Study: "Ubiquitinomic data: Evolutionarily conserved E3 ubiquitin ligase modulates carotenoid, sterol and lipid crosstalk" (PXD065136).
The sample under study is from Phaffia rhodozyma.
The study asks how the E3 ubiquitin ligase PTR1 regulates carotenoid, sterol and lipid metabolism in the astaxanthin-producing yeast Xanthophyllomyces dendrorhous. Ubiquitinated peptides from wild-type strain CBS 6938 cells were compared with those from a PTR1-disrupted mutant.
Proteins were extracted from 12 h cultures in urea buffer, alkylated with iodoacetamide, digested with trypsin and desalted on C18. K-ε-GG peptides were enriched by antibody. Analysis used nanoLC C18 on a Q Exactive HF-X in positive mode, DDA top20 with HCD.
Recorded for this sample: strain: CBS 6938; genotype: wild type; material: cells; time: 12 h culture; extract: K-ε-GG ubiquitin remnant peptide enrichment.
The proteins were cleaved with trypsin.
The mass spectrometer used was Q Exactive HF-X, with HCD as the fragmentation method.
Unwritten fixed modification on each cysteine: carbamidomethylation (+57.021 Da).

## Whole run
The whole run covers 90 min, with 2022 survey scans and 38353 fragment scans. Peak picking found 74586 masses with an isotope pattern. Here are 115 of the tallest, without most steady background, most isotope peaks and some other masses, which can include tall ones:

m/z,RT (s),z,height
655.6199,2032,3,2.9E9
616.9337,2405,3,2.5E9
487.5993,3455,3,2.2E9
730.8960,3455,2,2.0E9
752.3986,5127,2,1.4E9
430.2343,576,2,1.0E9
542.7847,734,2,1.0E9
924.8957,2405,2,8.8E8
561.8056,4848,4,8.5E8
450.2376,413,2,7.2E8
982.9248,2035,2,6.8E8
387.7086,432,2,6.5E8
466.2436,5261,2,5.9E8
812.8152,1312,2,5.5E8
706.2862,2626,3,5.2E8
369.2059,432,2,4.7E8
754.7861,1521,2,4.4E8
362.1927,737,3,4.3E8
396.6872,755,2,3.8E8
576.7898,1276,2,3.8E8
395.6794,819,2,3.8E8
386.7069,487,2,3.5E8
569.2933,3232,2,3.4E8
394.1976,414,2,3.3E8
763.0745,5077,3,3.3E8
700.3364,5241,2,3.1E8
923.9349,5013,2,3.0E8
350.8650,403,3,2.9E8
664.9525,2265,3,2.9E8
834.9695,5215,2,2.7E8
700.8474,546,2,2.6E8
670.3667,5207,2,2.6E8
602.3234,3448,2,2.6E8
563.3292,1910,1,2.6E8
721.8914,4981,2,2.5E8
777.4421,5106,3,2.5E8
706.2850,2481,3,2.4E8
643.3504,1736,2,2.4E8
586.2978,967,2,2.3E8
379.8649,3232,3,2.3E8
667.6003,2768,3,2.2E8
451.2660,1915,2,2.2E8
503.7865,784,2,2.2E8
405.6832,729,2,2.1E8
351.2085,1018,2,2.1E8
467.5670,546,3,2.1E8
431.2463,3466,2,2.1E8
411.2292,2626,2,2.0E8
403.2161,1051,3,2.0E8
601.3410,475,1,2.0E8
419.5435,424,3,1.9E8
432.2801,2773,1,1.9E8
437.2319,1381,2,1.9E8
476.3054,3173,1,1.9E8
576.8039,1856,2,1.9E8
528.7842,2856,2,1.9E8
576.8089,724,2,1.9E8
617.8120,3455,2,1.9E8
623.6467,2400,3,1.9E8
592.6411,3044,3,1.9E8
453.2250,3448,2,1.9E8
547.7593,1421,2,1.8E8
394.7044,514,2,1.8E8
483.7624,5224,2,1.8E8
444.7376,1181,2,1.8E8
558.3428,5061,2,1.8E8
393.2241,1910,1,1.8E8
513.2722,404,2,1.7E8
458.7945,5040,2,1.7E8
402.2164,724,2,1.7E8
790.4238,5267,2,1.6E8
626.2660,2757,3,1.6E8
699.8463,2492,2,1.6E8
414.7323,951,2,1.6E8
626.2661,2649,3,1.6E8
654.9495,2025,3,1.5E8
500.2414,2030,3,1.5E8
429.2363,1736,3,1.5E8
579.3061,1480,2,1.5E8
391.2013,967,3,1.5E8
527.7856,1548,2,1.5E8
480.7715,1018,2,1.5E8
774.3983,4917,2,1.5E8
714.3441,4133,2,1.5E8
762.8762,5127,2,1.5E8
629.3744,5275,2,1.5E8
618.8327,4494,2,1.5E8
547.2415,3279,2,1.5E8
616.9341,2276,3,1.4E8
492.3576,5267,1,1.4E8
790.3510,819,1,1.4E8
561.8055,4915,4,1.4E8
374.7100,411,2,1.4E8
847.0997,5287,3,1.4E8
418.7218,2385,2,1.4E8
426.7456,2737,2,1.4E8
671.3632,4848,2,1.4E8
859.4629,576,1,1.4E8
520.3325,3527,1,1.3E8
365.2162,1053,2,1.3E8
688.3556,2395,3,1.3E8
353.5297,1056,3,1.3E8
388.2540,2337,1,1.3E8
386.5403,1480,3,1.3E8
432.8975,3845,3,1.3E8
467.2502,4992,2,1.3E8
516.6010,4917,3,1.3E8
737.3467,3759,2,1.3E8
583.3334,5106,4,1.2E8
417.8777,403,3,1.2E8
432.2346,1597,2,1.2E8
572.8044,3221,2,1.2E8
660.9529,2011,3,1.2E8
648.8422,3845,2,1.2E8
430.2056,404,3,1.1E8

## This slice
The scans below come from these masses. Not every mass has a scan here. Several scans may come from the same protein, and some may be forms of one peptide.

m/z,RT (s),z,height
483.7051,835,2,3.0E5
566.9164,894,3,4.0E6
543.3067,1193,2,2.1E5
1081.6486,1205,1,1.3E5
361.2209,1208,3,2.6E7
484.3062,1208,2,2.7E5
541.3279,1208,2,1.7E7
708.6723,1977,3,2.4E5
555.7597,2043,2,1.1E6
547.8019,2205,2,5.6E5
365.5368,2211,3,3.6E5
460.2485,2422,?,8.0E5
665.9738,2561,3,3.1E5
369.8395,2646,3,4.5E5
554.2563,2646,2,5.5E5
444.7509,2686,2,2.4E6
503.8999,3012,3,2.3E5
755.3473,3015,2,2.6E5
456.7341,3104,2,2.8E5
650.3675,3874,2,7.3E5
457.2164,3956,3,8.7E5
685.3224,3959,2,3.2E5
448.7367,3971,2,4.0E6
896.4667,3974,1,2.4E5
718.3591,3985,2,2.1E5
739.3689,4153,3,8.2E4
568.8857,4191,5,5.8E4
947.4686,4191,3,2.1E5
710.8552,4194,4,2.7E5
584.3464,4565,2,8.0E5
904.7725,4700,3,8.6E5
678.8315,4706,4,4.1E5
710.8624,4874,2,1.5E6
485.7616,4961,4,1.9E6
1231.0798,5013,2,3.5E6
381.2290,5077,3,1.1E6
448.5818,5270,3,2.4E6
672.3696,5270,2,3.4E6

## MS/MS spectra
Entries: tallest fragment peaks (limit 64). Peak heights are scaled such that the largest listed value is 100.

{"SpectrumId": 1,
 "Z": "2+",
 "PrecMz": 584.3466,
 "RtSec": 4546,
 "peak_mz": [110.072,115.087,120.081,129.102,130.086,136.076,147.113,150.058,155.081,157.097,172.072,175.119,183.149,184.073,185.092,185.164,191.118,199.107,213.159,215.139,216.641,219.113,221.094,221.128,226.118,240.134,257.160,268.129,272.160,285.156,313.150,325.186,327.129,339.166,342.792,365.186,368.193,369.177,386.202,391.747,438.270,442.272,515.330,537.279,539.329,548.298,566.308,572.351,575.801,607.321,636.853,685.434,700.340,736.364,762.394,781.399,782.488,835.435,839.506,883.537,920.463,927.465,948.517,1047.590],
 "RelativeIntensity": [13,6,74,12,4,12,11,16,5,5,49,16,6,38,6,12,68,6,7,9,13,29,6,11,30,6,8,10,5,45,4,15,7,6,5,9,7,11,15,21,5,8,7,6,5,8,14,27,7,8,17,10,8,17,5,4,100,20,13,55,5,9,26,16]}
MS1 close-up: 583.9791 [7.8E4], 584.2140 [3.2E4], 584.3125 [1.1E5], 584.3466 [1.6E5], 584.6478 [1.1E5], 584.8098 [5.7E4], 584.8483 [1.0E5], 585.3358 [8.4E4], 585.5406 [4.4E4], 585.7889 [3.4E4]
Potential peptides:
1) NGITPLGGLVAR	secure
From: homocitrate synthase (A0A0F7SHU4, Phaffia rhodozyma)
Matched peaks: y8+ at 782.488, y9+ at 883.537, b2+ at 172.072, b3+ at 285.156, y6+ at 572.351, y8++ at 391.747, y1+ at 175.119, b4+ at 386.202, internal-PLGG at 325.186, b4-NH3+ at 369.177, b3-NH3+ at 268.129, y7+ at 685.434, y9++ at 442.272, a3+ at 257.160, b4-H2O+ at 368.193, y5+ at 515.330, internal-GIT at 272.160, internal-PLGGL at 438.270

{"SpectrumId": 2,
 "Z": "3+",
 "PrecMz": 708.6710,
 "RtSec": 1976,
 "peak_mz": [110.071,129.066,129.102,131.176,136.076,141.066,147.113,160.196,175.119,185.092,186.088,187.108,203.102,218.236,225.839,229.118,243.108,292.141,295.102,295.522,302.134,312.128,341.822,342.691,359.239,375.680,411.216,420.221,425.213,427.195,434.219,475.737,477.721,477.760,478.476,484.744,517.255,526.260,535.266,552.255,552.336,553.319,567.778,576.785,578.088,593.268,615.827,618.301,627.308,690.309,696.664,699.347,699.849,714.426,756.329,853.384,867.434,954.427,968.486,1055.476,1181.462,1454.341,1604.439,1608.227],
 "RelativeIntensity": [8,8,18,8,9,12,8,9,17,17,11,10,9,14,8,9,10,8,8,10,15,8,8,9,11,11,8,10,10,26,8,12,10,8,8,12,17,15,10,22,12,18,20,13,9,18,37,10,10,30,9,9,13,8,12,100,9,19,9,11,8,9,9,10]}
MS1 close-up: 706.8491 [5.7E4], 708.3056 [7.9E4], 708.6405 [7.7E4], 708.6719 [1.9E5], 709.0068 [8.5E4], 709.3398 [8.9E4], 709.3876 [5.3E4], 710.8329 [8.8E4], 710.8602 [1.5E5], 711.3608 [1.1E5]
Potential peptides:
1) KDATHAGSVTTTTPYGPHPAD	probable
From: homocitrate synthase (A0A0F7SHU4, Phaffia rhodozyma)
Matched peaks: y8+ at 853.384, y8++ at 427.195, internal-PYGPH at 552.255, y9+ at 954.427, y6+ at 593.268, internal-TT-H2O at 185.092, b11-H2O++ at 526.260, y3+ at 302.134, b12-H2O++ at 576.785, b10-H2O++ at 475.737, b10++ at 484.744, y7+ at 756.329, b8-H2O++ at 375.680, y10+ at 1055.476, internal-SV at 187.108, b11++ at 535.266, b13-H2O++ at 627.308, y9++ at 477.721, b9-H2O++ at 425.213, b10+ at 968.486, imm(Y) at 136.076, b9+ at 867.434, internal-TT at 203.102, b9++ at 434.219, imm(H) at 110.071, internal-AG at 129.066, internal-GPH at 292.141

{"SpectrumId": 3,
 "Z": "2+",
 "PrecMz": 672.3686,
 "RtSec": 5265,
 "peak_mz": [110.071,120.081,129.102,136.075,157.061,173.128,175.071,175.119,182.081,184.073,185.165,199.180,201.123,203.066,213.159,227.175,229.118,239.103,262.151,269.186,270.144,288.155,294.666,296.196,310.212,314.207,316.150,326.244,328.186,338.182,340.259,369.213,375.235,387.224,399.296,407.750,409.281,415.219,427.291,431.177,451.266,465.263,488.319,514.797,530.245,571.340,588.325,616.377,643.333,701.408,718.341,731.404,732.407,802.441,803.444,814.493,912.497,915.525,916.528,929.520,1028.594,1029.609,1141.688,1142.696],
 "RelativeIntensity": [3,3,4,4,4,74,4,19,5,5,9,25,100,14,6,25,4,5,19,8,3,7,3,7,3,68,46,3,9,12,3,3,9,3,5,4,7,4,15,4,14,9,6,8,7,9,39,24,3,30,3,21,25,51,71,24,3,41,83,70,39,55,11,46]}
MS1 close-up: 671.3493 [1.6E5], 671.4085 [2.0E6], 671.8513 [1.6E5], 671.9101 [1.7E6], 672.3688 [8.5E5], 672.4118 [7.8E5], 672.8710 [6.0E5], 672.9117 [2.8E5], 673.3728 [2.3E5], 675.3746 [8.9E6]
Potential peptides:
1) SDLVDLLHLYR	secure
From: homocitrate synthase (A0A0F7SHU4, Phaffia rhodozyma)
Matched peaks: y7+ at 929.520, b3+ at 316.150, y4+ at 588.325, y8+ at 1028.594, y5+ at 701.408, y6+ at 814.493, y1+ at 175.119, b2+ at 203.066, y3+ at 451.266, y2+ at 338.182, internal-DLV at 328.186, y9++ at 571.340, y7++ at 465.263, y8++ at 514.797, b5+ at 530.245, a3+ at 288.155, b4+ at 415.219, imm(Y) at 136.075, a2+ at 175.071, y6++ at 407.750, imm(H) at 110.071, b6+ at 643.333, a4+ at 387.224, y7-NH3+ at 912.497
Apparently also in the isolation window: TVLLLADQLISR [z=2] - b2+ at 201.123, y2+ at 262.151, b3+ at 314.207, y3+ at 375.235, b4+ at 427.291, y4+ at 488.319, y5+ at 616.377, y6+ at 731.404, y7+ at 802.441, y8+ at 915.525, y10+ at 1141.688

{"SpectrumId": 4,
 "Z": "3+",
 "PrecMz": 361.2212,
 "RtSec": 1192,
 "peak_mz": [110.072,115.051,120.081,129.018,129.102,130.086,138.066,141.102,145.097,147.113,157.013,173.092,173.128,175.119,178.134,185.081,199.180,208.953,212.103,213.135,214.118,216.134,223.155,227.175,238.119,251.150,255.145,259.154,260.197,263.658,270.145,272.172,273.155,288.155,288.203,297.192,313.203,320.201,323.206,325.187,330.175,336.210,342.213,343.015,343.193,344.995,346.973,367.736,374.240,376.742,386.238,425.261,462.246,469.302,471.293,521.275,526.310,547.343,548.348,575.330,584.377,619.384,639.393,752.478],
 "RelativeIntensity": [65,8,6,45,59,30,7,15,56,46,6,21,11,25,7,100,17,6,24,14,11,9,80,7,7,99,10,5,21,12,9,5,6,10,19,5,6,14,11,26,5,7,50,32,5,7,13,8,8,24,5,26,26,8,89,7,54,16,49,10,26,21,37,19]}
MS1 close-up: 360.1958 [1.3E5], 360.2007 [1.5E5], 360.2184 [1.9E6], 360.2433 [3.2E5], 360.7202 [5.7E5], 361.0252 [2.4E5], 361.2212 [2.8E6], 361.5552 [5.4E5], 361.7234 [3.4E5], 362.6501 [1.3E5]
Potential peptides:
1) SK(+114.04)ILTHIR	secure
From: homocitrate synthase (A0A0F7SHU4, Phaffia rhodozyma)
Matched peaks: imm(H) at 110.072, y4+ at 526.310, y5+ at 639.393, y3+ at 425.261, y1+ at 175.119, y6++ at 376.742, y2+ at 288.203, y6+ at 752.478, y3++ at 213.135, y5++ at 320.201, y4++ at 263.658, y4-NH3++ at 255.145, y6-H2O++ at 367.736, b2+ at 330.175

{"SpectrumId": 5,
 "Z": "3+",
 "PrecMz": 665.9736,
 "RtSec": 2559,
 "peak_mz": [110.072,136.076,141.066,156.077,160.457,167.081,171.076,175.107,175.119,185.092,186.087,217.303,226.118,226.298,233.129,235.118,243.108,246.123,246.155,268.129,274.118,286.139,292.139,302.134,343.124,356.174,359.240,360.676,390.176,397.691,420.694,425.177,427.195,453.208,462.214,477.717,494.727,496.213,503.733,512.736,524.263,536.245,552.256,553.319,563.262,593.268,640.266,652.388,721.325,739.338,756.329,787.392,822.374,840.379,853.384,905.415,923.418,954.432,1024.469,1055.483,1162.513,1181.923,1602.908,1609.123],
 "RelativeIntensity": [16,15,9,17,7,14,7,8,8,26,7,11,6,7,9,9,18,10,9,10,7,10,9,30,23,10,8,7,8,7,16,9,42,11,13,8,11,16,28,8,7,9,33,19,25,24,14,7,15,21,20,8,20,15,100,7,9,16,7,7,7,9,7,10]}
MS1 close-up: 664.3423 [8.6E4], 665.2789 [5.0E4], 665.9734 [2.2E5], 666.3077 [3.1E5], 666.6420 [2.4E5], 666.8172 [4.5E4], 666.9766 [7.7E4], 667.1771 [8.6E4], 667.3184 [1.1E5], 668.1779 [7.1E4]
Compared with scan 2, this peptide measures about 128.09 Da lighter. Shared peaks include that scan's y3+, y6+, y7+, y8+, y8++, y9+, y9++ and y10+. Shifted by that mass, divided by the ion's charge: that scan's b9+ to 739.338 (b8+ here), b10+ to 840.379 (b9+ here), b10++ to 420.694 (b9++ here).
Potential peptides:
1) DATHAGSVTTTTPYGPHPAD	secure
From: homocitrate synthase (A0A0F7SHU4, Phaffia rhodozyma)
Matched peaks: y8+ at 853.384, y8++ at 427.195, internal-PYGPH at 552.256, y3+ at 302.134, b12-H2O++ at 563.262, y6+ at 593.268, b8+ at 739.338, b9-H2O+ at 822.374, y7+ at 756.329, imm(H) at 110.072, b5+ at 496.213, b9++ at 420.694, y9+ at 954.432, b9+ at 840.379, imm(Y) at 136.076, b8-H2O+ at 721.325, b7+ at 640.266, b10-H2O++ at 462.214, internal-GPH at 292.139, b4+ at 425.177, b10-H2O+ at 923.418, internal-PH at 235.118, y5+ at 536.245, b11-H2O++ at 512.736, y9++ at 477.717, y10+ at 1055.483, y18++ at 905.415, b11-H2O+ at 1024.469

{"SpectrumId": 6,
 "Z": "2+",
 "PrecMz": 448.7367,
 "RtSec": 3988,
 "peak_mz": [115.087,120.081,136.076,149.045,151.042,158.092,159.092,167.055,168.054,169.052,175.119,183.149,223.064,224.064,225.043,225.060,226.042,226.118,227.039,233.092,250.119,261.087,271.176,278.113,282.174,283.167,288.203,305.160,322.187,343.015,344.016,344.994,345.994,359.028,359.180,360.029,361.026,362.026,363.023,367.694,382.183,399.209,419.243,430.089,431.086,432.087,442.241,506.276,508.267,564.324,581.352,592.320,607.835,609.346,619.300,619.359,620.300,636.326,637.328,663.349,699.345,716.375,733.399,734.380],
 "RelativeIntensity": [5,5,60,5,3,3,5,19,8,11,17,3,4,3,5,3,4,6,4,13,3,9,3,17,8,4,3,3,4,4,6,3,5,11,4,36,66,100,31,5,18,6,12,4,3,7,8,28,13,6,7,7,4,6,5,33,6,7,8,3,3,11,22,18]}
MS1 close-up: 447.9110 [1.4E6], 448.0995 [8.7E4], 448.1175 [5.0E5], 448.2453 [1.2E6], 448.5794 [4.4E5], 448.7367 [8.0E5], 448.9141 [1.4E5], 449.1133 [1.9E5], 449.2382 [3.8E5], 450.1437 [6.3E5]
Potential peptides:
1) YNLSMLR	secure
From: homocitrate synthase (A0A0F7SHU4, Phaffia rhodozyma)
Matched peaks: imm(Y) at 136.076, y5+ at 619.359, y4+ at 506.276, y6+ at 733.399, b2+ at 278.113, y1+ at 175.119, y3+ at 419.243, y6-NH3+ at 716.375, b2-NH3+ at 261.087, a2+ at 250.119, y2+ at 288.203, y2-NH3+ at 271.176, y1-NH3+ at 158.092
Apparently also in the isolation window: QNRPIPQWFR [z=3] - y2+ at 322.187, b3+ at 399.209, y3+ at 508.267, b5+ at 609.346, y4+ at 636.326

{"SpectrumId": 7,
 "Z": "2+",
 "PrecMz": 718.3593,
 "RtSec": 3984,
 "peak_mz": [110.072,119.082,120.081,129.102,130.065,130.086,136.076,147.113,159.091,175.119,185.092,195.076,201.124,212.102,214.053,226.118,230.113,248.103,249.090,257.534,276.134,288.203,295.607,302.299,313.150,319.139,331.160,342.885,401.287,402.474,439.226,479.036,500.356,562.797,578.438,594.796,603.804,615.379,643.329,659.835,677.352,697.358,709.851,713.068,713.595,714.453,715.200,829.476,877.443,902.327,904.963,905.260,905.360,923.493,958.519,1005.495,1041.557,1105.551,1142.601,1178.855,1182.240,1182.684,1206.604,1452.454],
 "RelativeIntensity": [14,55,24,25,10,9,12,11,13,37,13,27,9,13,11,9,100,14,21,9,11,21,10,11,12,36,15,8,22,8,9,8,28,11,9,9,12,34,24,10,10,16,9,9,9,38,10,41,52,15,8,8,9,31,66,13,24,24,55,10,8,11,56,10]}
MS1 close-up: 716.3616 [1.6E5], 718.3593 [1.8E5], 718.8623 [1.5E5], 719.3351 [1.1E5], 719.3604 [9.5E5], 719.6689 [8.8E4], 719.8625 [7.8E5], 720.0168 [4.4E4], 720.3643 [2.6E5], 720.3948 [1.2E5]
Potential peptides:
1) TQTM(+15.99)EDVDVILR	secure
From: homocitrate synthase (A0A0F7SHU4, Phaffia rhodozyma)
Matched peaks: b2+ at 230.113, y8+ at 958.519, y10+ at 1206.604, y10-CH4SO+ at 1142.601, y7+ at 829.476, y6+ at 714.453, y1+ at 175.119, y5+ at 615.379, y4+ at 500.356, y9+ at 1105.551, y9-CH4SO+ at 1041.557, y3+ at 401.287, y2+ at 288.203, internal-TM(+15.99) at 249.090, b3+ at 331.160, b2-H2O+ at 212.102, y10++ at 603.804, b3-H2O+ at 313.150, p-NH3++ at 709.851, y10-H2O++ at 594.796

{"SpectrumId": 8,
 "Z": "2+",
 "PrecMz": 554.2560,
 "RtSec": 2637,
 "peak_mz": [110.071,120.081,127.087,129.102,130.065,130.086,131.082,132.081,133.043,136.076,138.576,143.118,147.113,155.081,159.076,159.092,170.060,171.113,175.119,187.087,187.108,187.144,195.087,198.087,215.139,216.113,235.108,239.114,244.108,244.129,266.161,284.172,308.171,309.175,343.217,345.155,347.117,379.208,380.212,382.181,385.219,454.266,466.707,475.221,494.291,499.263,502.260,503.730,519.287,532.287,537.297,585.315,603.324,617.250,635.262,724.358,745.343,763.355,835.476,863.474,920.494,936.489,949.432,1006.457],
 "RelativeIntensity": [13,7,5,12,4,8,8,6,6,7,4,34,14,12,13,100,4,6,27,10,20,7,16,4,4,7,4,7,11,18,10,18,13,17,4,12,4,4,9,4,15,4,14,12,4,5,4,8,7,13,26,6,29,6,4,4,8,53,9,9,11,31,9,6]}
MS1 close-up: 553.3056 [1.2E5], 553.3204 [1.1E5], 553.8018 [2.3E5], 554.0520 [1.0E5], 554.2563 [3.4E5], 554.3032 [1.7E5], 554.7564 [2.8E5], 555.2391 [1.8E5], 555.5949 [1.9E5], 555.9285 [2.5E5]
Potential peptides:
1) TGWCAFTHK	secure
From: homocitrate synthase (A0A0F7SHU4, Phaffia rhodozyma)
Matched peaks: imm(W) at 159.092, y6+ at 763.355, y5+ at 603.324, y2+ at 284.172, y3+ at 385.219, y1+ at 147.113, y7-NH3++ at 466.707, b2+ at 159.076, imm(H) at 110.071, y4+ at 532.287, y1-H2O+ at 129.102, b3+ at 345.155, y7++ at 475.221, internal-GW at 244.108, y2-H2O+ at 266.161, y7+ at 949.432, y1-NH3+ at 130.086, a2+ at 131.082, y6-H2O+ at 745.343, y8++ at 503.730, imm(F) at 120.081, internal-TH at 239.114, internal-GW-CO at 216.113, y8+ at 1006.457, y5-H2O+ at 585.315, imm(C(cam)) at 133.043, y6++ at 382.181, internal-WC at 347.117

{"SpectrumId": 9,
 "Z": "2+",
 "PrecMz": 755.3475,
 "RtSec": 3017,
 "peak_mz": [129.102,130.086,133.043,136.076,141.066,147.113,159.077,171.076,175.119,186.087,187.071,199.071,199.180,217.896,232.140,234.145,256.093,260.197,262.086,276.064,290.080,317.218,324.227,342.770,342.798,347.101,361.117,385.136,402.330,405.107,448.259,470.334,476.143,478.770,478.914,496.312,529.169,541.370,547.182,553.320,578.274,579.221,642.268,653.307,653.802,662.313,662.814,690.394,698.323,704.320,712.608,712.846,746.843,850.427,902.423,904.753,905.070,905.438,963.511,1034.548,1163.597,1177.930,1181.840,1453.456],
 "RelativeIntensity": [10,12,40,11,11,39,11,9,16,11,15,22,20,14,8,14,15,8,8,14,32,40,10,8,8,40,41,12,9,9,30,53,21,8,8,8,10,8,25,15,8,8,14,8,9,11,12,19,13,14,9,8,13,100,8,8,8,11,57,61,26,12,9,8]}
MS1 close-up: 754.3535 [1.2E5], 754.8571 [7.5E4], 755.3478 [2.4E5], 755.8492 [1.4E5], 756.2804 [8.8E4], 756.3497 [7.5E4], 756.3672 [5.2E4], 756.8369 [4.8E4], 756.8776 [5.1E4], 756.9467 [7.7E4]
Potential peptides:
1) ADCEAICK(+114.04)MGLK	secure
From: homocitrate synthase (A0A0F7SHU4, Phaffia rhodozyma)
Matched peaks: y6+ at 850.427, y8+ at 1034.548, y7+ at 963.511, internal-CEA at 361.117, b3+ at 347.101, imm(C(cam)) at 133.043, y3+ at 317.218, y1+ at 147.113, internal-CE at 290.080, y4+ at 448.259, y9+ at 1163.597, b5+ at 547.182, b4+ at 476.143, y5+ at 690.394, b2+ at 187.071, internal-DC at 276.064, y1-NH3+ at 130.086, y10++ iso1 at 662.814, a2+ at 159.077, y10++ at 662.313, y1-H2O+ at 129.102, b5-H2O+ at 529.169, y10-NH3++ at 653.802, internal-DCE at 405.107, y10-H2O++ at 653.307, internal-CE-CO at 262.086, y2+ at 260.197

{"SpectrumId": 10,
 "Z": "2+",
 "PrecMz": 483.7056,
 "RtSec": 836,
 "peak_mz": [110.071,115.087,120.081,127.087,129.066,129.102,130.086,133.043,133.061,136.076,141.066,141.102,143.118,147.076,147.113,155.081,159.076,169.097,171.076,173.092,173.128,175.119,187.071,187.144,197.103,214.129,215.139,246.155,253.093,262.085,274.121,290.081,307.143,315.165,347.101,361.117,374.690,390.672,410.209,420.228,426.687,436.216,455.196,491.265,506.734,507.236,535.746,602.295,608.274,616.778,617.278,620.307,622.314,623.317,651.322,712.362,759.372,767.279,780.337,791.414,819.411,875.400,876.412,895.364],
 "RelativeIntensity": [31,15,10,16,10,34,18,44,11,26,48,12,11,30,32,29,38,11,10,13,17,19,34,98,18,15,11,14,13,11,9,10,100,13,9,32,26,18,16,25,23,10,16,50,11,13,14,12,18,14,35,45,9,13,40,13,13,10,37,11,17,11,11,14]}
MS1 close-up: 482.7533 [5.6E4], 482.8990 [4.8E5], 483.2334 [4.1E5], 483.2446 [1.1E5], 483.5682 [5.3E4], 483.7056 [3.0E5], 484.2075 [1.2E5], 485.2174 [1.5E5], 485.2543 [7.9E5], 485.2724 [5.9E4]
Relative to scan 9, the neutral mass is about 543.28 Da lighter. Shared peaks include that scan's b2+, b3+ and y1+. Moved by the same mass, divided by the ion's charge: that scan's y6+ to 307.143 (y2+ here), y7+ to 420.228 (y3+ here), y8+ to 491.265 (y4+ here), y9+ to 620.307 (y5+ here), y10++ to 390.672 (y6++ here).
Potential peptides:
1) ADCEAICK	secure
From: homocitrate synthase (A0A0F7SHU4, Phaffia rhodozyma)
Matched peaks: y2+ at 307.143, y4+ at 491.265, y5+ at 620.307, imm(C(cam)) at 133.043, a2+ at 159.076, y6+ at 780.337, y1-H2O+ at 129.102, b2+ at 187.071, internal-CEA at 361.117, y1+ at 147.113, y3+ at 420.228, y1-NH3+ at 130.086, y6++ at 390.672, y7+ at 895.364, y5-H2O+ at 602.295, b3+ at 347.101

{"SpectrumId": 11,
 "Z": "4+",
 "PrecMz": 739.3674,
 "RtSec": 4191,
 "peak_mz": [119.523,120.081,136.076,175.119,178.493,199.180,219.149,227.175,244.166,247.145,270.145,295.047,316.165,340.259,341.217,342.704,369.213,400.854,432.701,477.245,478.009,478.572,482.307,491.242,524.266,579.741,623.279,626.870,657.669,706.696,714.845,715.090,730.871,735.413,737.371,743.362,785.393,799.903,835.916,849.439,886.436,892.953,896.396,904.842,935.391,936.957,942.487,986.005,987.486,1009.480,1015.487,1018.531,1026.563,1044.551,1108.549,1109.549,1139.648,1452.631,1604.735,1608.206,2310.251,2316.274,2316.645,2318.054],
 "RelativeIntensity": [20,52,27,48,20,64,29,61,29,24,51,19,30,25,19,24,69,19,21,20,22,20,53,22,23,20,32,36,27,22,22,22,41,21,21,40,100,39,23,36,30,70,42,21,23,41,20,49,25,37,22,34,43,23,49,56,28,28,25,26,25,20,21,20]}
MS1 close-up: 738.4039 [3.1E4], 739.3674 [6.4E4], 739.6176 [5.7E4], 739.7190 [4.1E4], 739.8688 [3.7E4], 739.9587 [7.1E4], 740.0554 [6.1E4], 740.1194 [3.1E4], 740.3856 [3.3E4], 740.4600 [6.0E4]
Potential peptides:
1) K(+114.04)DATHAGSVTTTTPYGPHPADFLSNVR	probable
From: homocitrate synthase (A0A0F7SHU4, Phaffia rhodozyma)
Matched peaks: y14++ at 785.393, imm(F) at 120.081, y1+ at 175.119, y17++ at 936.957, y9+ at 1018.531, y16++ at 886.436, imm(Y) at 136.076, y18++ at 987.486, y15++ at 835.916, b9++ at 491.242, b8-H2O++ at 432.701, y6+ at 735.413

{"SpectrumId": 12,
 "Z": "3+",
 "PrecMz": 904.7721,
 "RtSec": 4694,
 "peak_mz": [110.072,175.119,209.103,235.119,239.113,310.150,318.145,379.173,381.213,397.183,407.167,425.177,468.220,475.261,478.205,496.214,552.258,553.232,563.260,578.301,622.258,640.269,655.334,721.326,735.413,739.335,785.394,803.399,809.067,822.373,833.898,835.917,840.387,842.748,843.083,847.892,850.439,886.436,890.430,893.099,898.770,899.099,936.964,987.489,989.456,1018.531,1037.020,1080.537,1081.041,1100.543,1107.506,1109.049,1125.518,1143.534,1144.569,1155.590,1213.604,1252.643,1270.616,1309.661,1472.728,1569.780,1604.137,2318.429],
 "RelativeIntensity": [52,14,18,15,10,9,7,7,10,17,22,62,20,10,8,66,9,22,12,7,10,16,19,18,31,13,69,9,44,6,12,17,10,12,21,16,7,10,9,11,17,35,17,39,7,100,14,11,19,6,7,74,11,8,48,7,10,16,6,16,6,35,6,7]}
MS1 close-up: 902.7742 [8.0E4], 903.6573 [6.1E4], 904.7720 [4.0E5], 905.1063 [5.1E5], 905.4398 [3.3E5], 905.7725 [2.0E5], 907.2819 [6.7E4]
Relative to scan 5, the neutral mass is about 716.40 Da heavier. Shared peaks include that scan's b4+, b5+, b7+, b8+ and b9+. Moved by the same mass: that scan's y3+ to 1018.531 (y9+ here), y5+ to 1252.643 (y11+ here), y6+ to 1309.661 (y12+ here), y7+ to 1472.728 (y13+ here), y8+ to 1569.780 (y14+ here).
Potential peptides:
1) DATHAGSVTTTTPYGPHPADFLSNVR	secure
From: homocitrate synthase (A0A0F7SHU4, Phaffia rhodozyma)
Matched peaks: y9+ at 1018.531, y21++ at 1109.049, y14++ at 785.394, b5+ at 496.214, b4+ at 425.177, imm(H) at 110.072, y22++ at 1144.569, y23+++ at 809.067, y18++ at 987.489, y14+ at 1569.780, p-NH3+++ at 899.099, y6+ at 735.413, b4-H2O+ at 407.167, b6+ at 553.232, y24+++ iso1 at 843.083, a5+ at 468.220, y20++ iso1 at 1081.041, y12++ at 655.334, b8-H2O+ at 721.326, internal-HA at 209.103, a4+ at 397.183, p-H2O+++ at 898.770, y15++ at 835.917, y17++ at 936.964, b17++ at 847.892, y11+ at 1252.643, y12+ at 1309.661, b7+ at 640.269, internal-PH at 235.119, y1+ at 175.119, y19++ at 1037.020, b8+ at 739.335, y24+++ at 842.748, b12-H2O++ at 563.260, b12-H2O+ at 1125.518, y20++ at 1080.537, internal-TH at 239.113, y16++ at 886.436, b7-H2O+ at 622.258, b9+ at 840.387, y4+ at 475.261, internal-PYGPH at 552.258, internal-ATH at 310.150, b5-H2O+ at 478.205, b12+ at 1143.534, b20++ at 989.456, internal-PYG at 318.145, y10+ at 1155.590, y7+ at 850.439, y10++ at 578.301, b9-H2O+ at 822.373, y13+ at 1472.728, y21-NH3++ at 1100.543

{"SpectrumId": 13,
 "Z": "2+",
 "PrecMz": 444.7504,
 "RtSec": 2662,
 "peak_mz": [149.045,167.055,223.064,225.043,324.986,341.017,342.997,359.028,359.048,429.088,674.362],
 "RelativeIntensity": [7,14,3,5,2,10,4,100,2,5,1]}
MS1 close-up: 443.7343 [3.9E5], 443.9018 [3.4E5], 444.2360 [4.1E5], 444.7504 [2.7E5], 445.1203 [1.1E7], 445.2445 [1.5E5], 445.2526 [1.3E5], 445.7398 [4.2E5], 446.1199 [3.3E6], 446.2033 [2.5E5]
Potential peptides:
1) LTGWNAVK	uncertain
From: homocitrate synthase (A0A0F7SHU4, Phaffia rhodozyma), if the peptide is right
Matched peaks: y6+ at 674.362

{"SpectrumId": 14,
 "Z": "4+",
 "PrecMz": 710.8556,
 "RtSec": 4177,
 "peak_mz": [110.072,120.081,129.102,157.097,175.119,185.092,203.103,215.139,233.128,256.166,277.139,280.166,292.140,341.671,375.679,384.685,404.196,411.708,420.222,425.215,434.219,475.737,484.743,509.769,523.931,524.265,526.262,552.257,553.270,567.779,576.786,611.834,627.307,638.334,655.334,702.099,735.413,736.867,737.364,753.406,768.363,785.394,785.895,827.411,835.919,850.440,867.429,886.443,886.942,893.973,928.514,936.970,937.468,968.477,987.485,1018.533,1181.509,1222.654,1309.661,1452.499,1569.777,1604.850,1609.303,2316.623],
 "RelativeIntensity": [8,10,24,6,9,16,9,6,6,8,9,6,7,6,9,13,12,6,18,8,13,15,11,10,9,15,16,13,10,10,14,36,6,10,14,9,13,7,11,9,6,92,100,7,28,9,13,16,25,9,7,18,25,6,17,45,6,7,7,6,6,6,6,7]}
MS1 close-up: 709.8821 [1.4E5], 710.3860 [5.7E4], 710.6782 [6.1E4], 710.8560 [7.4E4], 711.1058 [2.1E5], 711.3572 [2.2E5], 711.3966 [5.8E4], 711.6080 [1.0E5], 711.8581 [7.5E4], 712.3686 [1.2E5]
Relative to scan 11, this peptide measures about 114.05 Da lighter. The peaks in common include that scan's y1+, y6+, y9+, y14++, y15++, y16++, y17++ and y18++. Moved by the same mass, divided by the ion's charge: scan 11's b9++ to 434.219.
Potential peptides:
1) KDATHAGSVTTTTPYGPHPADFLSNVR	secure
From: homocitrate synthase (A0A0F7SHU4, Phaffia rhodozyma)
Matched peaks: y14++ iso1 at 785.895, y14++ at 785.394, y9+ at 1018.533, y15++ at 835.919, y17++ iso1 at 937.468, y16++ iso1 at 886.942, y17++ at 936.970, y18++ at 987.485, y16++ at 886.443, b11-H2O++ at 526.262, internal-TT-H2O at 185.092, b10-H2O++ at 475.737, y14+++ iso1 at 524.265, b12-H2O++ at 576.786, y12++ at 655.334, internal-PYGPH at 552.257, b8++ at 384.685, b9++ at 434.219, y6+ at 735.413, b9+ at 867.429, y13++ iso1 at 737.364, b10++ at 484.743, y9++ at 509.769, b5+ at 553.270, imm(F) at 120.081, y1+ at 175.119, b8-H2O++ at 375.679, y7+ at 850.440, b5++ at 277.139, y14+++ at 523.931, internal-TT at 203.103, imm(H) at 110.072, b9-H2O++ at 425.215, y12+ at 1309.661, y13++ at 736.867, y15-NH3++ at 827.411, internal-GPH at 292.140, b8+ at 768.363, b13-H2O++ at 627.307, b10+ at 968.477, y14+ at 1569.777

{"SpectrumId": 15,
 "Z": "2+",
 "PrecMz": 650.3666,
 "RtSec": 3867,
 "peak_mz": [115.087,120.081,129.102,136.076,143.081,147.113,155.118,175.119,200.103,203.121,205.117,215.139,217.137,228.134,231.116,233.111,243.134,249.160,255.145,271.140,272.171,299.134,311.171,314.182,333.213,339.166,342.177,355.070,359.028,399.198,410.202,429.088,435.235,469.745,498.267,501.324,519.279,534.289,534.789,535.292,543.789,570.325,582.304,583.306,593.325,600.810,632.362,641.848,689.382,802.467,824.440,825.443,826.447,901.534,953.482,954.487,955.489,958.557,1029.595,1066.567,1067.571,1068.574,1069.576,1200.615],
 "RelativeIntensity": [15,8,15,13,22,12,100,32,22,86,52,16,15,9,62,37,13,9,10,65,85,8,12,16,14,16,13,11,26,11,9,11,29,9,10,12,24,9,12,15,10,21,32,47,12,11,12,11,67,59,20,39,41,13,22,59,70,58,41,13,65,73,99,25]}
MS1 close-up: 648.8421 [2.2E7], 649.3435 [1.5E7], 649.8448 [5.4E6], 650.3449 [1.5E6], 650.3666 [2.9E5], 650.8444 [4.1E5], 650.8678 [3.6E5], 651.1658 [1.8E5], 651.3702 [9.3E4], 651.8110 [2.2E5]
Potential peptides:
1) AAQAGVLGLGESVK	secure
From: homocitrate synthase (A0A0F7SHU4, Phaffia rhodozyma)
Matched peaks: y7+ at 689.382, b3+ at 271.140, y8+ at 802.467, y10+ at 958.557, y11+ at 1029.595, y5+ at 519.279, b2+ at 143.081, y12-H2O++ at 570.325, a4+ at 314.182, a2+ at 115.087, y1-H2O+ at 129.102, y3+ at 333.213, b4+ at 342.177, y9+ at 901.534, y1+ at 147.113, y6+ at 632.362, p-NH3++ at 641.848, b5+ at 399.198, b6+ at 498.267, internal-AGV at 228.134

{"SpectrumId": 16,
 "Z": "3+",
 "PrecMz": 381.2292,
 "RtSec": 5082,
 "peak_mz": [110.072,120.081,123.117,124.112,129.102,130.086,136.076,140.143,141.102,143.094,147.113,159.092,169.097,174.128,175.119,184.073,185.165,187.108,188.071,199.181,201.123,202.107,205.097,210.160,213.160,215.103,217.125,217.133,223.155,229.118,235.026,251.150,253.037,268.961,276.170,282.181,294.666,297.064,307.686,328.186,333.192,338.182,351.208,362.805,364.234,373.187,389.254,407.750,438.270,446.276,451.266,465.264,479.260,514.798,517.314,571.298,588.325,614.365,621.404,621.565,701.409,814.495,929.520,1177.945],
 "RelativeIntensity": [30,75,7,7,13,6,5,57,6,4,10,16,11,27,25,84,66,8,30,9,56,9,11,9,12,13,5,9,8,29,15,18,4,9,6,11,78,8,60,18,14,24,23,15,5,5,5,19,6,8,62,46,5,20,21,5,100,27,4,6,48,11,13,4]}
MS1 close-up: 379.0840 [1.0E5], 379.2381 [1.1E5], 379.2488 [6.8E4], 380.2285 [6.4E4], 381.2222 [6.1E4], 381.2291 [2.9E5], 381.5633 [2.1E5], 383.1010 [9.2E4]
Relative to scan 3, this peptide measures about 202.06 Da lighter. The peaks in common include scan 3's y3+, y4+, y5+, y6+, y6++, y7+, y7++ and y8++. Shifted by that mass: scan 3's b4+ to 213.160 (b2+ here), b5+ to 328.186 (b3+ here).
Potential peptides:
1) LVDLLHLYR	secure
From: homocitrate synthase (A0A0F7SHU4, Phaffia rhodozyma)
Matched peaks: y4+ at 588.325, y4++ at 294.666, a2+ at 185.165, y3+ at 451.266, internal-DL-CO at 201.123, y5+ at 701.409, y7++ at 465.264, imm(H) at 110.072, internal-DL at 229.118, y1+ at 175.119, y2+ at 338.182, y5++ at 351.208, y8++ at 514.798, y6++ at 407.750, b3+ at 328.186, internal-LH at 251.150, internal-VD at 215.103, y7+ at 929.520, b2+ at 213.160, y6+ at 814.495, internal-LH-CO at 223.155, internal-VD-CO at 187.108, internal-LLH at 364.234, imm(Y) at 136.076, internal-DLLH at 479.260, y4-NH3+ at 571.298

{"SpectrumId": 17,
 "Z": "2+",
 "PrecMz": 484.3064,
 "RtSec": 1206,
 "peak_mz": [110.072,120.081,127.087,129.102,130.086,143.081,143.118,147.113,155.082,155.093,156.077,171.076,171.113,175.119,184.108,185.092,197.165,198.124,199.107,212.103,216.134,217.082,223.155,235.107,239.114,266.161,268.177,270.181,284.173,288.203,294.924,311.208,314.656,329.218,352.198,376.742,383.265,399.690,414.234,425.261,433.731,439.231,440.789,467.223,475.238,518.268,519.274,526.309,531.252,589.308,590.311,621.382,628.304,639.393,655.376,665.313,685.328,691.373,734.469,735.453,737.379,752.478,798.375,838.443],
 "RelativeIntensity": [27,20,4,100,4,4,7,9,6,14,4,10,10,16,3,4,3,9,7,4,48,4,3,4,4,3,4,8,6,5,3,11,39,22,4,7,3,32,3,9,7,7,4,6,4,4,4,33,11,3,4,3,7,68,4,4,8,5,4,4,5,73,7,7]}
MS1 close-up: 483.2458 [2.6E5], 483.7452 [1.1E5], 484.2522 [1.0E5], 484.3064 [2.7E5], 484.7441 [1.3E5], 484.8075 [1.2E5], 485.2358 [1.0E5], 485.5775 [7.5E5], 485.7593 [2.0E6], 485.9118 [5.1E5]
Relative to scan 4, the neutral mass is about 114.04 Da lighter. Shared peaks include that scan's y1+, y2+, y3+, y4+, y5+, y6+ and y6++. Moved by the same mass: scan 4's b2+ to 216.134.
Potential peptides:
1) SKILTHIR	secure
From: homocitrate synthase (A0A0F7SHU4, Phaffia rhodozyma)
Matched peaks: y6+ at 752.478, y5+ at 639.393, b2+ at 216.134, y4+ at 526.309, imm(H) at 110.072, b3+ at 329.218, y1+ at 175.119, b3-H2O+ at 311.208, y3+ at 425.261, b2-H2O+ at 198.124, b2-NH3+ at 199.107, y6++ at 376.742, y2+ at 288.203, y6-NH3+ at 735.453, y6-H2O+ at 734.469, y7++ at 440.789, internal-LTH at 352.198, internal-TH at 239.114, y5-H2O+ at 621.382

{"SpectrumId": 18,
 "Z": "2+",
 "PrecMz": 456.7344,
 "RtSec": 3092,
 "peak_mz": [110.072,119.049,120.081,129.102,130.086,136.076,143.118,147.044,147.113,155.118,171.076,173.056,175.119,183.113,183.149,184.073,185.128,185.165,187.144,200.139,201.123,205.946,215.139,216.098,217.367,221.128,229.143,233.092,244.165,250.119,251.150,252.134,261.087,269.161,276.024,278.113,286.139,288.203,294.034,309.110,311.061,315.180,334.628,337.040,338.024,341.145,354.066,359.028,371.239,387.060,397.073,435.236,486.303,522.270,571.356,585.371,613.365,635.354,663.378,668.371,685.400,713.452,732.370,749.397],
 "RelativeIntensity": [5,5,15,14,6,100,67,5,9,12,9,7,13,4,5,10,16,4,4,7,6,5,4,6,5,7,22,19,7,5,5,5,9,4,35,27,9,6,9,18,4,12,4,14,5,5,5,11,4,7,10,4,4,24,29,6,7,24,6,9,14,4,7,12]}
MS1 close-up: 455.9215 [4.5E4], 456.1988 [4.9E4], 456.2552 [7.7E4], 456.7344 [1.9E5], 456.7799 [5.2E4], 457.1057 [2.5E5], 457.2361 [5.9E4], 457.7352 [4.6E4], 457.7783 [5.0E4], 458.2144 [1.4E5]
Against scan 6, the neutral mass is about 16.00 Da heavier. Recurring here: that scan's b2+, y1+ and y2+. Shifted by that mass: scan 6's y3+ to 435.236, y4+ to 522.270, y5+ to 635.354, y6+ to 749.397.
Potential peptides:
1) YNLSM(+15.99)LR	secure
From: homocitrate synthase (A0A0F7SHU4, Phaffia rhodozyma)
Matched peaks: imm(Y) at 136.076, y5-CH4SO+ at 571.356, b2+ at 278.113, y4+ at 522.270, y5+ at 635.354, y6-CH4SO+ at 685.400, y1+ at 175.119, y6+ at 749.397, b2-NH3+ at 261.087, y6-NH3+ at 732.370, y2+ at 288.203, a2+ at 250.119, y3+ at 435.236, y3-CH4SO+ at 371.239

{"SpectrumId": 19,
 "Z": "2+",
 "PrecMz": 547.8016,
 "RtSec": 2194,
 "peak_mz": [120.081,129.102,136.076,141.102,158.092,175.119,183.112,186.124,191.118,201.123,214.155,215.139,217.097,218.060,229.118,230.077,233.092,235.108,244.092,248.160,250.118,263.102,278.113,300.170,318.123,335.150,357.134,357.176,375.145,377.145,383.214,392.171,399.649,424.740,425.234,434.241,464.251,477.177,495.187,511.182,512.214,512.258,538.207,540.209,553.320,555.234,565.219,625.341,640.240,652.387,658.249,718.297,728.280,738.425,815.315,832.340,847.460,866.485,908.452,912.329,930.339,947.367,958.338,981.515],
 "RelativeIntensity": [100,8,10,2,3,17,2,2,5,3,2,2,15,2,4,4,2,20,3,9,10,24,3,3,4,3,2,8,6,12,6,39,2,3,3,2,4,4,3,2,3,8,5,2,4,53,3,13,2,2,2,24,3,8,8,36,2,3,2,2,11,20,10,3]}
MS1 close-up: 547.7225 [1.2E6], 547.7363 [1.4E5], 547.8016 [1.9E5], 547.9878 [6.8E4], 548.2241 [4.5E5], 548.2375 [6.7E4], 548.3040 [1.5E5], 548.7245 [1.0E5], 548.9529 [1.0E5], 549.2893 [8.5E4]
Potential peptides:
1) LDQLLEAHR	probable
From: homocitrate synthase (A0A0F7SHU4, Phaffia rhodozyma)
Matched peaks: y1+ at 175.119, y5+ at 625.341, y6+ at 738.425, b3+ at 357.176, y4+ at 512.258, y3+ at 383.214, b2+ at 229.118, y7-H2O++ at 424.740, y7+ at 866.485, y8+ at 981.515, y1-NH3+ at 158.092, a2+ at 201.123, y7-NH3++ at 425.234

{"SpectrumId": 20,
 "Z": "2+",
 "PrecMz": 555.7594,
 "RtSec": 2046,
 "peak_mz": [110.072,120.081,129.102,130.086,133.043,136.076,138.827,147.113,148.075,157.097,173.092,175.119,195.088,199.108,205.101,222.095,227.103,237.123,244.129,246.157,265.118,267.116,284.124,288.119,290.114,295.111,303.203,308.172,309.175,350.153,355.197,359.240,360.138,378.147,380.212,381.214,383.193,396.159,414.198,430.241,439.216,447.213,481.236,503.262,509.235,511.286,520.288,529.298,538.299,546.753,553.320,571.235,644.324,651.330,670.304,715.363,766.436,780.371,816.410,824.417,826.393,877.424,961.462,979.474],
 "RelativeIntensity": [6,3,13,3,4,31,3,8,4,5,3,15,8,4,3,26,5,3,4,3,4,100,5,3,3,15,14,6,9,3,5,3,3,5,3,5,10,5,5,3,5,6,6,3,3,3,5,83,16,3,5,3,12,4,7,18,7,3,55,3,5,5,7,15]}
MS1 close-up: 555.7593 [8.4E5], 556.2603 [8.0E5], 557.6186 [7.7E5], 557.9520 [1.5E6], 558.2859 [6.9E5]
Potential peptides:
1) MYTADPEGVK	secure
From: homocitrate synthase (A0A0F7SHU4, Phaffia rhodozyma)
Matched peaks: a2+ at 267.116, y5+ at 529.298, y8+ at 816.410, imm(Y) at 136.076, y7+ at 715.363, b2+ at 295.111, y9+ at 979.474, y3+ at 303.203, y1-H2O+ at 129.102, y6+ at 644.324, internal-PEGV at 383.193, y1+ at 147.113, y9-H2O+ at 961.462, y9-H2O++ at 481.236, internal-ADP at 284.124, b3-H2O+ at 378.147, b3+ at 396.159, internal-PE at 227.103, internal-GV at 157.097, internal-YT at 265.118, internal-PE-CO at 199.108, y1-NH3+ at 130.086, internal-YT-CO at 237.123, internal-TA at 173.092, internal-TAD at 288.119, p-H2O++ at 546.753, y5-H2O+ at 511.286

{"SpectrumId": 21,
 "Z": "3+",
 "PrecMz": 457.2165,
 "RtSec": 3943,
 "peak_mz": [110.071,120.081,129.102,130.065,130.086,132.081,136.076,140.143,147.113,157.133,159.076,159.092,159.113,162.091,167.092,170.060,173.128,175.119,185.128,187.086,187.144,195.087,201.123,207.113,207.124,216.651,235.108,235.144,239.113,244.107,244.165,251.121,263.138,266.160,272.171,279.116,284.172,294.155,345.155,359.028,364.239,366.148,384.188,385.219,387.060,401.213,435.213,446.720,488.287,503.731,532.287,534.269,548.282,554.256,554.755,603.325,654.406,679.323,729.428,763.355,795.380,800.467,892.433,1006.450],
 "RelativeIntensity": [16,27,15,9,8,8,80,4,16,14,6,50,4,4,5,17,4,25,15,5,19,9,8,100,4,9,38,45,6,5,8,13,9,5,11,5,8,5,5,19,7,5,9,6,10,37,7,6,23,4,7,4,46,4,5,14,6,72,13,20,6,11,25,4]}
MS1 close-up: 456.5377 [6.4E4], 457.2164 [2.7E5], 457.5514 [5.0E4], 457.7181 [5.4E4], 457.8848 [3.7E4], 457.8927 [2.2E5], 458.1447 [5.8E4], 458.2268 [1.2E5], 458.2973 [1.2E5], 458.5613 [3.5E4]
Compared with scan 8, this peptide measures about 262.13 Da heavier. Recurring here: that scan's y1+, y2+, y3+, y4+, y5+, y6+, y8+ and y8++.
Potential peptides:
1) YVTGWCAFTHK	secure
From: homocitrate synthase (A0A0F7SHU4, Phaffia rhodozyma)
Matched peaks: imm(Y) at 136.076, imm(W) at 159.092, a2+ at 235.144, imm(F) at 120.081, y6+ at 763.355, y1+ at 147.113, imm(H) at 110.071, y1-H2O+ at 129.102, y5+ at 603.325, b2+ at 263.138, y2+ at 284.172, y1-NH3+ at 130.086, y4+ at 532.287, y3+ at 385.219, y2-H2O+ at 266.160, internal-TGW at 345.155, y9++ iso1 at 554.755, y9++ at 554.256, y8+ at 1006.450, y8++ at 503.731

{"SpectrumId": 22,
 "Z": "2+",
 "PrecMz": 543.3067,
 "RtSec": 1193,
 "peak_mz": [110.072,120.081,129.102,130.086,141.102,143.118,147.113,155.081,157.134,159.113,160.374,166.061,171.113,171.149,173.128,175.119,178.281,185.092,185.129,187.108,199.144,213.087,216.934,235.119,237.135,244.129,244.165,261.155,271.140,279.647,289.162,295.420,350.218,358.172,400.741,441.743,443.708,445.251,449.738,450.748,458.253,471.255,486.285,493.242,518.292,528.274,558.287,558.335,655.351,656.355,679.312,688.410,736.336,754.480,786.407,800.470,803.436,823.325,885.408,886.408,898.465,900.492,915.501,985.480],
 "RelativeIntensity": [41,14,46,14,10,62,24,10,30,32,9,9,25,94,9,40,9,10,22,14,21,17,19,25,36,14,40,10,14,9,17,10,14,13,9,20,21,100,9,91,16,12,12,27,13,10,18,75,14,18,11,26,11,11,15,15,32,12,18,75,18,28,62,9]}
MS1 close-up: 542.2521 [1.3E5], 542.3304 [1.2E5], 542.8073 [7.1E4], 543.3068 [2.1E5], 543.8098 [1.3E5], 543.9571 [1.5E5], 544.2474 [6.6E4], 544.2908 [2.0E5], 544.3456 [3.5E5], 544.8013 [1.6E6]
Potential peptides:
1) AVDK(+114.04)IGVNR	secure
From: homocitrate synthase (A0A0F7SHU4, Phaffia rhodozyma)
Matched peaks: y4+ at 445.251, y5+ at 558.335, a2+ at 143.118, y7+ at 915.501, y1+ at 175.119, b2+ at 171.113, y7-NH3+ at 898.465, y2+ at 289.162, y7++ at 458.253, y6+ at 800.470, internal-GVN at 271.140, internal-DK(+114.04)I at 471.255, b4+ at 528.274, y6++ at 400.741, y7-NH3++ at 449.738

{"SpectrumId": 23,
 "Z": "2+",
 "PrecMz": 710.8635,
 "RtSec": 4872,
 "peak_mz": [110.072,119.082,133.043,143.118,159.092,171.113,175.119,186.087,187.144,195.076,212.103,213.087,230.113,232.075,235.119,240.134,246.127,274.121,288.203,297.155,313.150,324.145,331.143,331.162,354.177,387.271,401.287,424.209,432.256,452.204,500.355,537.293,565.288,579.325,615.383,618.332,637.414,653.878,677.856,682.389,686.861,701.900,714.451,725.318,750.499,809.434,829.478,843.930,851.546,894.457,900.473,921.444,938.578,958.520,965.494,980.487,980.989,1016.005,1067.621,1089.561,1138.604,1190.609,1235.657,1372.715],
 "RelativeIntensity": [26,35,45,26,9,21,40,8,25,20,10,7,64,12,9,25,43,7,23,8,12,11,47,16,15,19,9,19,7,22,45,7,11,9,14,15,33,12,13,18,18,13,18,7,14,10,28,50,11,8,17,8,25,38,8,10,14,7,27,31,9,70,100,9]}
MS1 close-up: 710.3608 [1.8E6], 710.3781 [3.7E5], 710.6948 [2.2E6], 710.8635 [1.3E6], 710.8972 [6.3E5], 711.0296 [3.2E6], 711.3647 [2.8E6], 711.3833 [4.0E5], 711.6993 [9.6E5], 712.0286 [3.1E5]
Potential peptides:
1) TQTMEDVDVILR at M+1	secure
From: homocitrate synthase (A0A0F7SHU4, Phaffia rhodozyma)
Matched peaks: y10+ at 1190.609, b2+ at 230.113, y4+ at 500.355, y1+ at 175.119, y8+ at 958.520, y9+ at 1089.561, y7+ at 829.478, y2+ at 288.203, y6+ at 714.451, b3+ at 331.162, y5+ at 615.383, b3-H2O+ at 313.150, b2-H2O+ at 212.103, y3+ at 401.287, b2-NH3+ at 213.087

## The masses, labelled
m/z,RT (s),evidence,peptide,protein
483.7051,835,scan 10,ADCEAICK,homocitrate synthase (A0A0F7SHU4)
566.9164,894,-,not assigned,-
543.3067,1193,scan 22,AVDK(+114.04)IGVNR,homocitrate synthase (A0A0F7SHU4)
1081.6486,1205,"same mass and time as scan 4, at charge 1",SK(+114.04)ILTHIR,homocitrate synthase (A0A0F7SHU4)
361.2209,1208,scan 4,SK(+114.04)ILTHIR,homocitrate synthase (A0A0F7SHU4)
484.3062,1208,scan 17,SKILTHIR,homocitrate synthase (A0A0F7SHU4)
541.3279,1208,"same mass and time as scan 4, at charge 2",SK(+114.04)ILTHIR,homocitrate synthase (A0A0F7SHU4)
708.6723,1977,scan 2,KDATHAGSVTTTTPYGPHPAD,homocitrate synthase (A0A0F7SHU4)
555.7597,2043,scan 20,MYTADPEGVK,homocitrate synthase (A0A0F7SHU4)
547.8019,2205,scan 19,LDQLLEAHR,homocitrate synthase (A0A0F7SHU4)
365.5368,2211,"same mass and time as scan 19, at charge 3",LDQLLEAHR,homocitrate synthase (A0A0F7SHU4)
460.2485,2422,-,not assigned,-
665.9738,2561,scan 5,DATHAGSVTTTTPYGPHPAD,homocitrate synthase (A0A0F7SHU4)
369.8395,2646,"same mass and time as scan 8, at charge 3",TGWCAFTHK,homocitrate synthase (A0A0F7SHU4)
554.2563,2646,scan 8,TGWCAFTHK,homocitrate synthase (A0A0F7SHU4)
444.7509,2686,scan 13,LTGWNAVK (uncertain),"homocitrate synthase (A0A0F7SHU4), if the peptide is right"
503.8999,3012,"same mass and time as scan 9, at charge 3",ADCEAICK(+114.04)MGLK,homocitrate synthase (A0A0F7SHU4)
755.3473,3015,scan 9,ADCEAICK(+114.04)MGLK,homocitrate synthase (A0A0F7SHU4)
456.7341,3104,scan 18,YNLSM(+15.99)LR,homocitrate synthase (A0A0F7SHU4)
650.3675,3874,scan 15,AAQAGVLGLGESVK,homocitrate synthase (A0A0F7SHU4)
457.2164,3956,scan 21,YVTGWCAFTHK,homocitrate synthase (A0A0F7SHU4)
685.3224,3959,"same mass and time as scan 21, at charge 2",YVTGWCAFTHK,homocitrate synthase (A0A0F7SHU4)
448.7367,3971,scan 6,YNLSMLR,homocitrate synthase (A0A0F7SHU4)
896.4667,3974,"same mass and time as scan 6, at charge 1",YNLSMLR,homocitrate synthase (A0A0F7SHU4)
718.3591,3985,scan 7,TQTM(+15.99)EDVDVILR,homocitrate synthase (A0A0F7SHU4)
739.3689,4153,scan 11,K(+114.04)DATHAGSVTTTTPYGPHPADFLSNVR,homocitrate synthase (A0A0F7SHU4)
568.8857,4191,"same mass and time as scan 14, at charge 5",KDATHAGSVTTTTPYGPHPADFLSNVR,homocitrate synthase (A0A0F7SHU4)
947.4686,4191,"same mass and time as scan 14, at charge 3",KDATHAGSVTTTTPYGPHPADFLSNVR,homocitrate synthase (A0A0F7SHU4)
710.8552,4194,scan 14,KDATHAGSVTTTTPYGPHPADFLSNVR,homocitrate synthase (A0A0F7SHU4)
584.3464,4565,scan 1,NGITPLGGLVAR,homocitrate synthase (A0A0F7SHU4)
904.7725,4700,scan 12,DATHAGSVTTTTPYGPHPADFLSNVR,homocitrate synthase (A0A0F7SHU4)
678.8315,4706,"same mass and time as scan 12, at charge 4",DATHAGSVTTTTPYGPHPADFLSNVR,homocitrate synthase (A0A0F7SHU4)
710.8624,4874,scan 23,TQTMEDVDVILR at M+1,homocitrate synthase (A0A0F7SHU4)
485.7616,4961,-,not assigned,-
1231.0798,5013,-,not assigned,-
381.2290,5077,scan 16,LVDLLHLYR,homocitrate synthase (A0A0F7SHU4)
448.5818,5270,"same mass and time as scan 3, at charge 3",SDLVDLLHLYR,homocitrate synthase (A0A0F7SHU4)
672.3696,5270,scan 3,SDLVDLLHLYR,homocitrate synthase (A0A0F7SHU4)

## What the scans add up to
- Scans 1, 2, 3, 4, 5, 6, 7, 8, 9, 10, 11, 12, 14, 15, 16, 17, 18, 19, 20, 21, 22 and 23: 18 peptides of homocitrate synthase (A0A0F7SHU4, Phaffia rhodozyma). These scans cover residues 46-72, 125-136, 138-145, 212-231, 298-319, 322-328, 347-357, 429-440 and 445-467 of its 489 residues. Scan 13 may belong here too.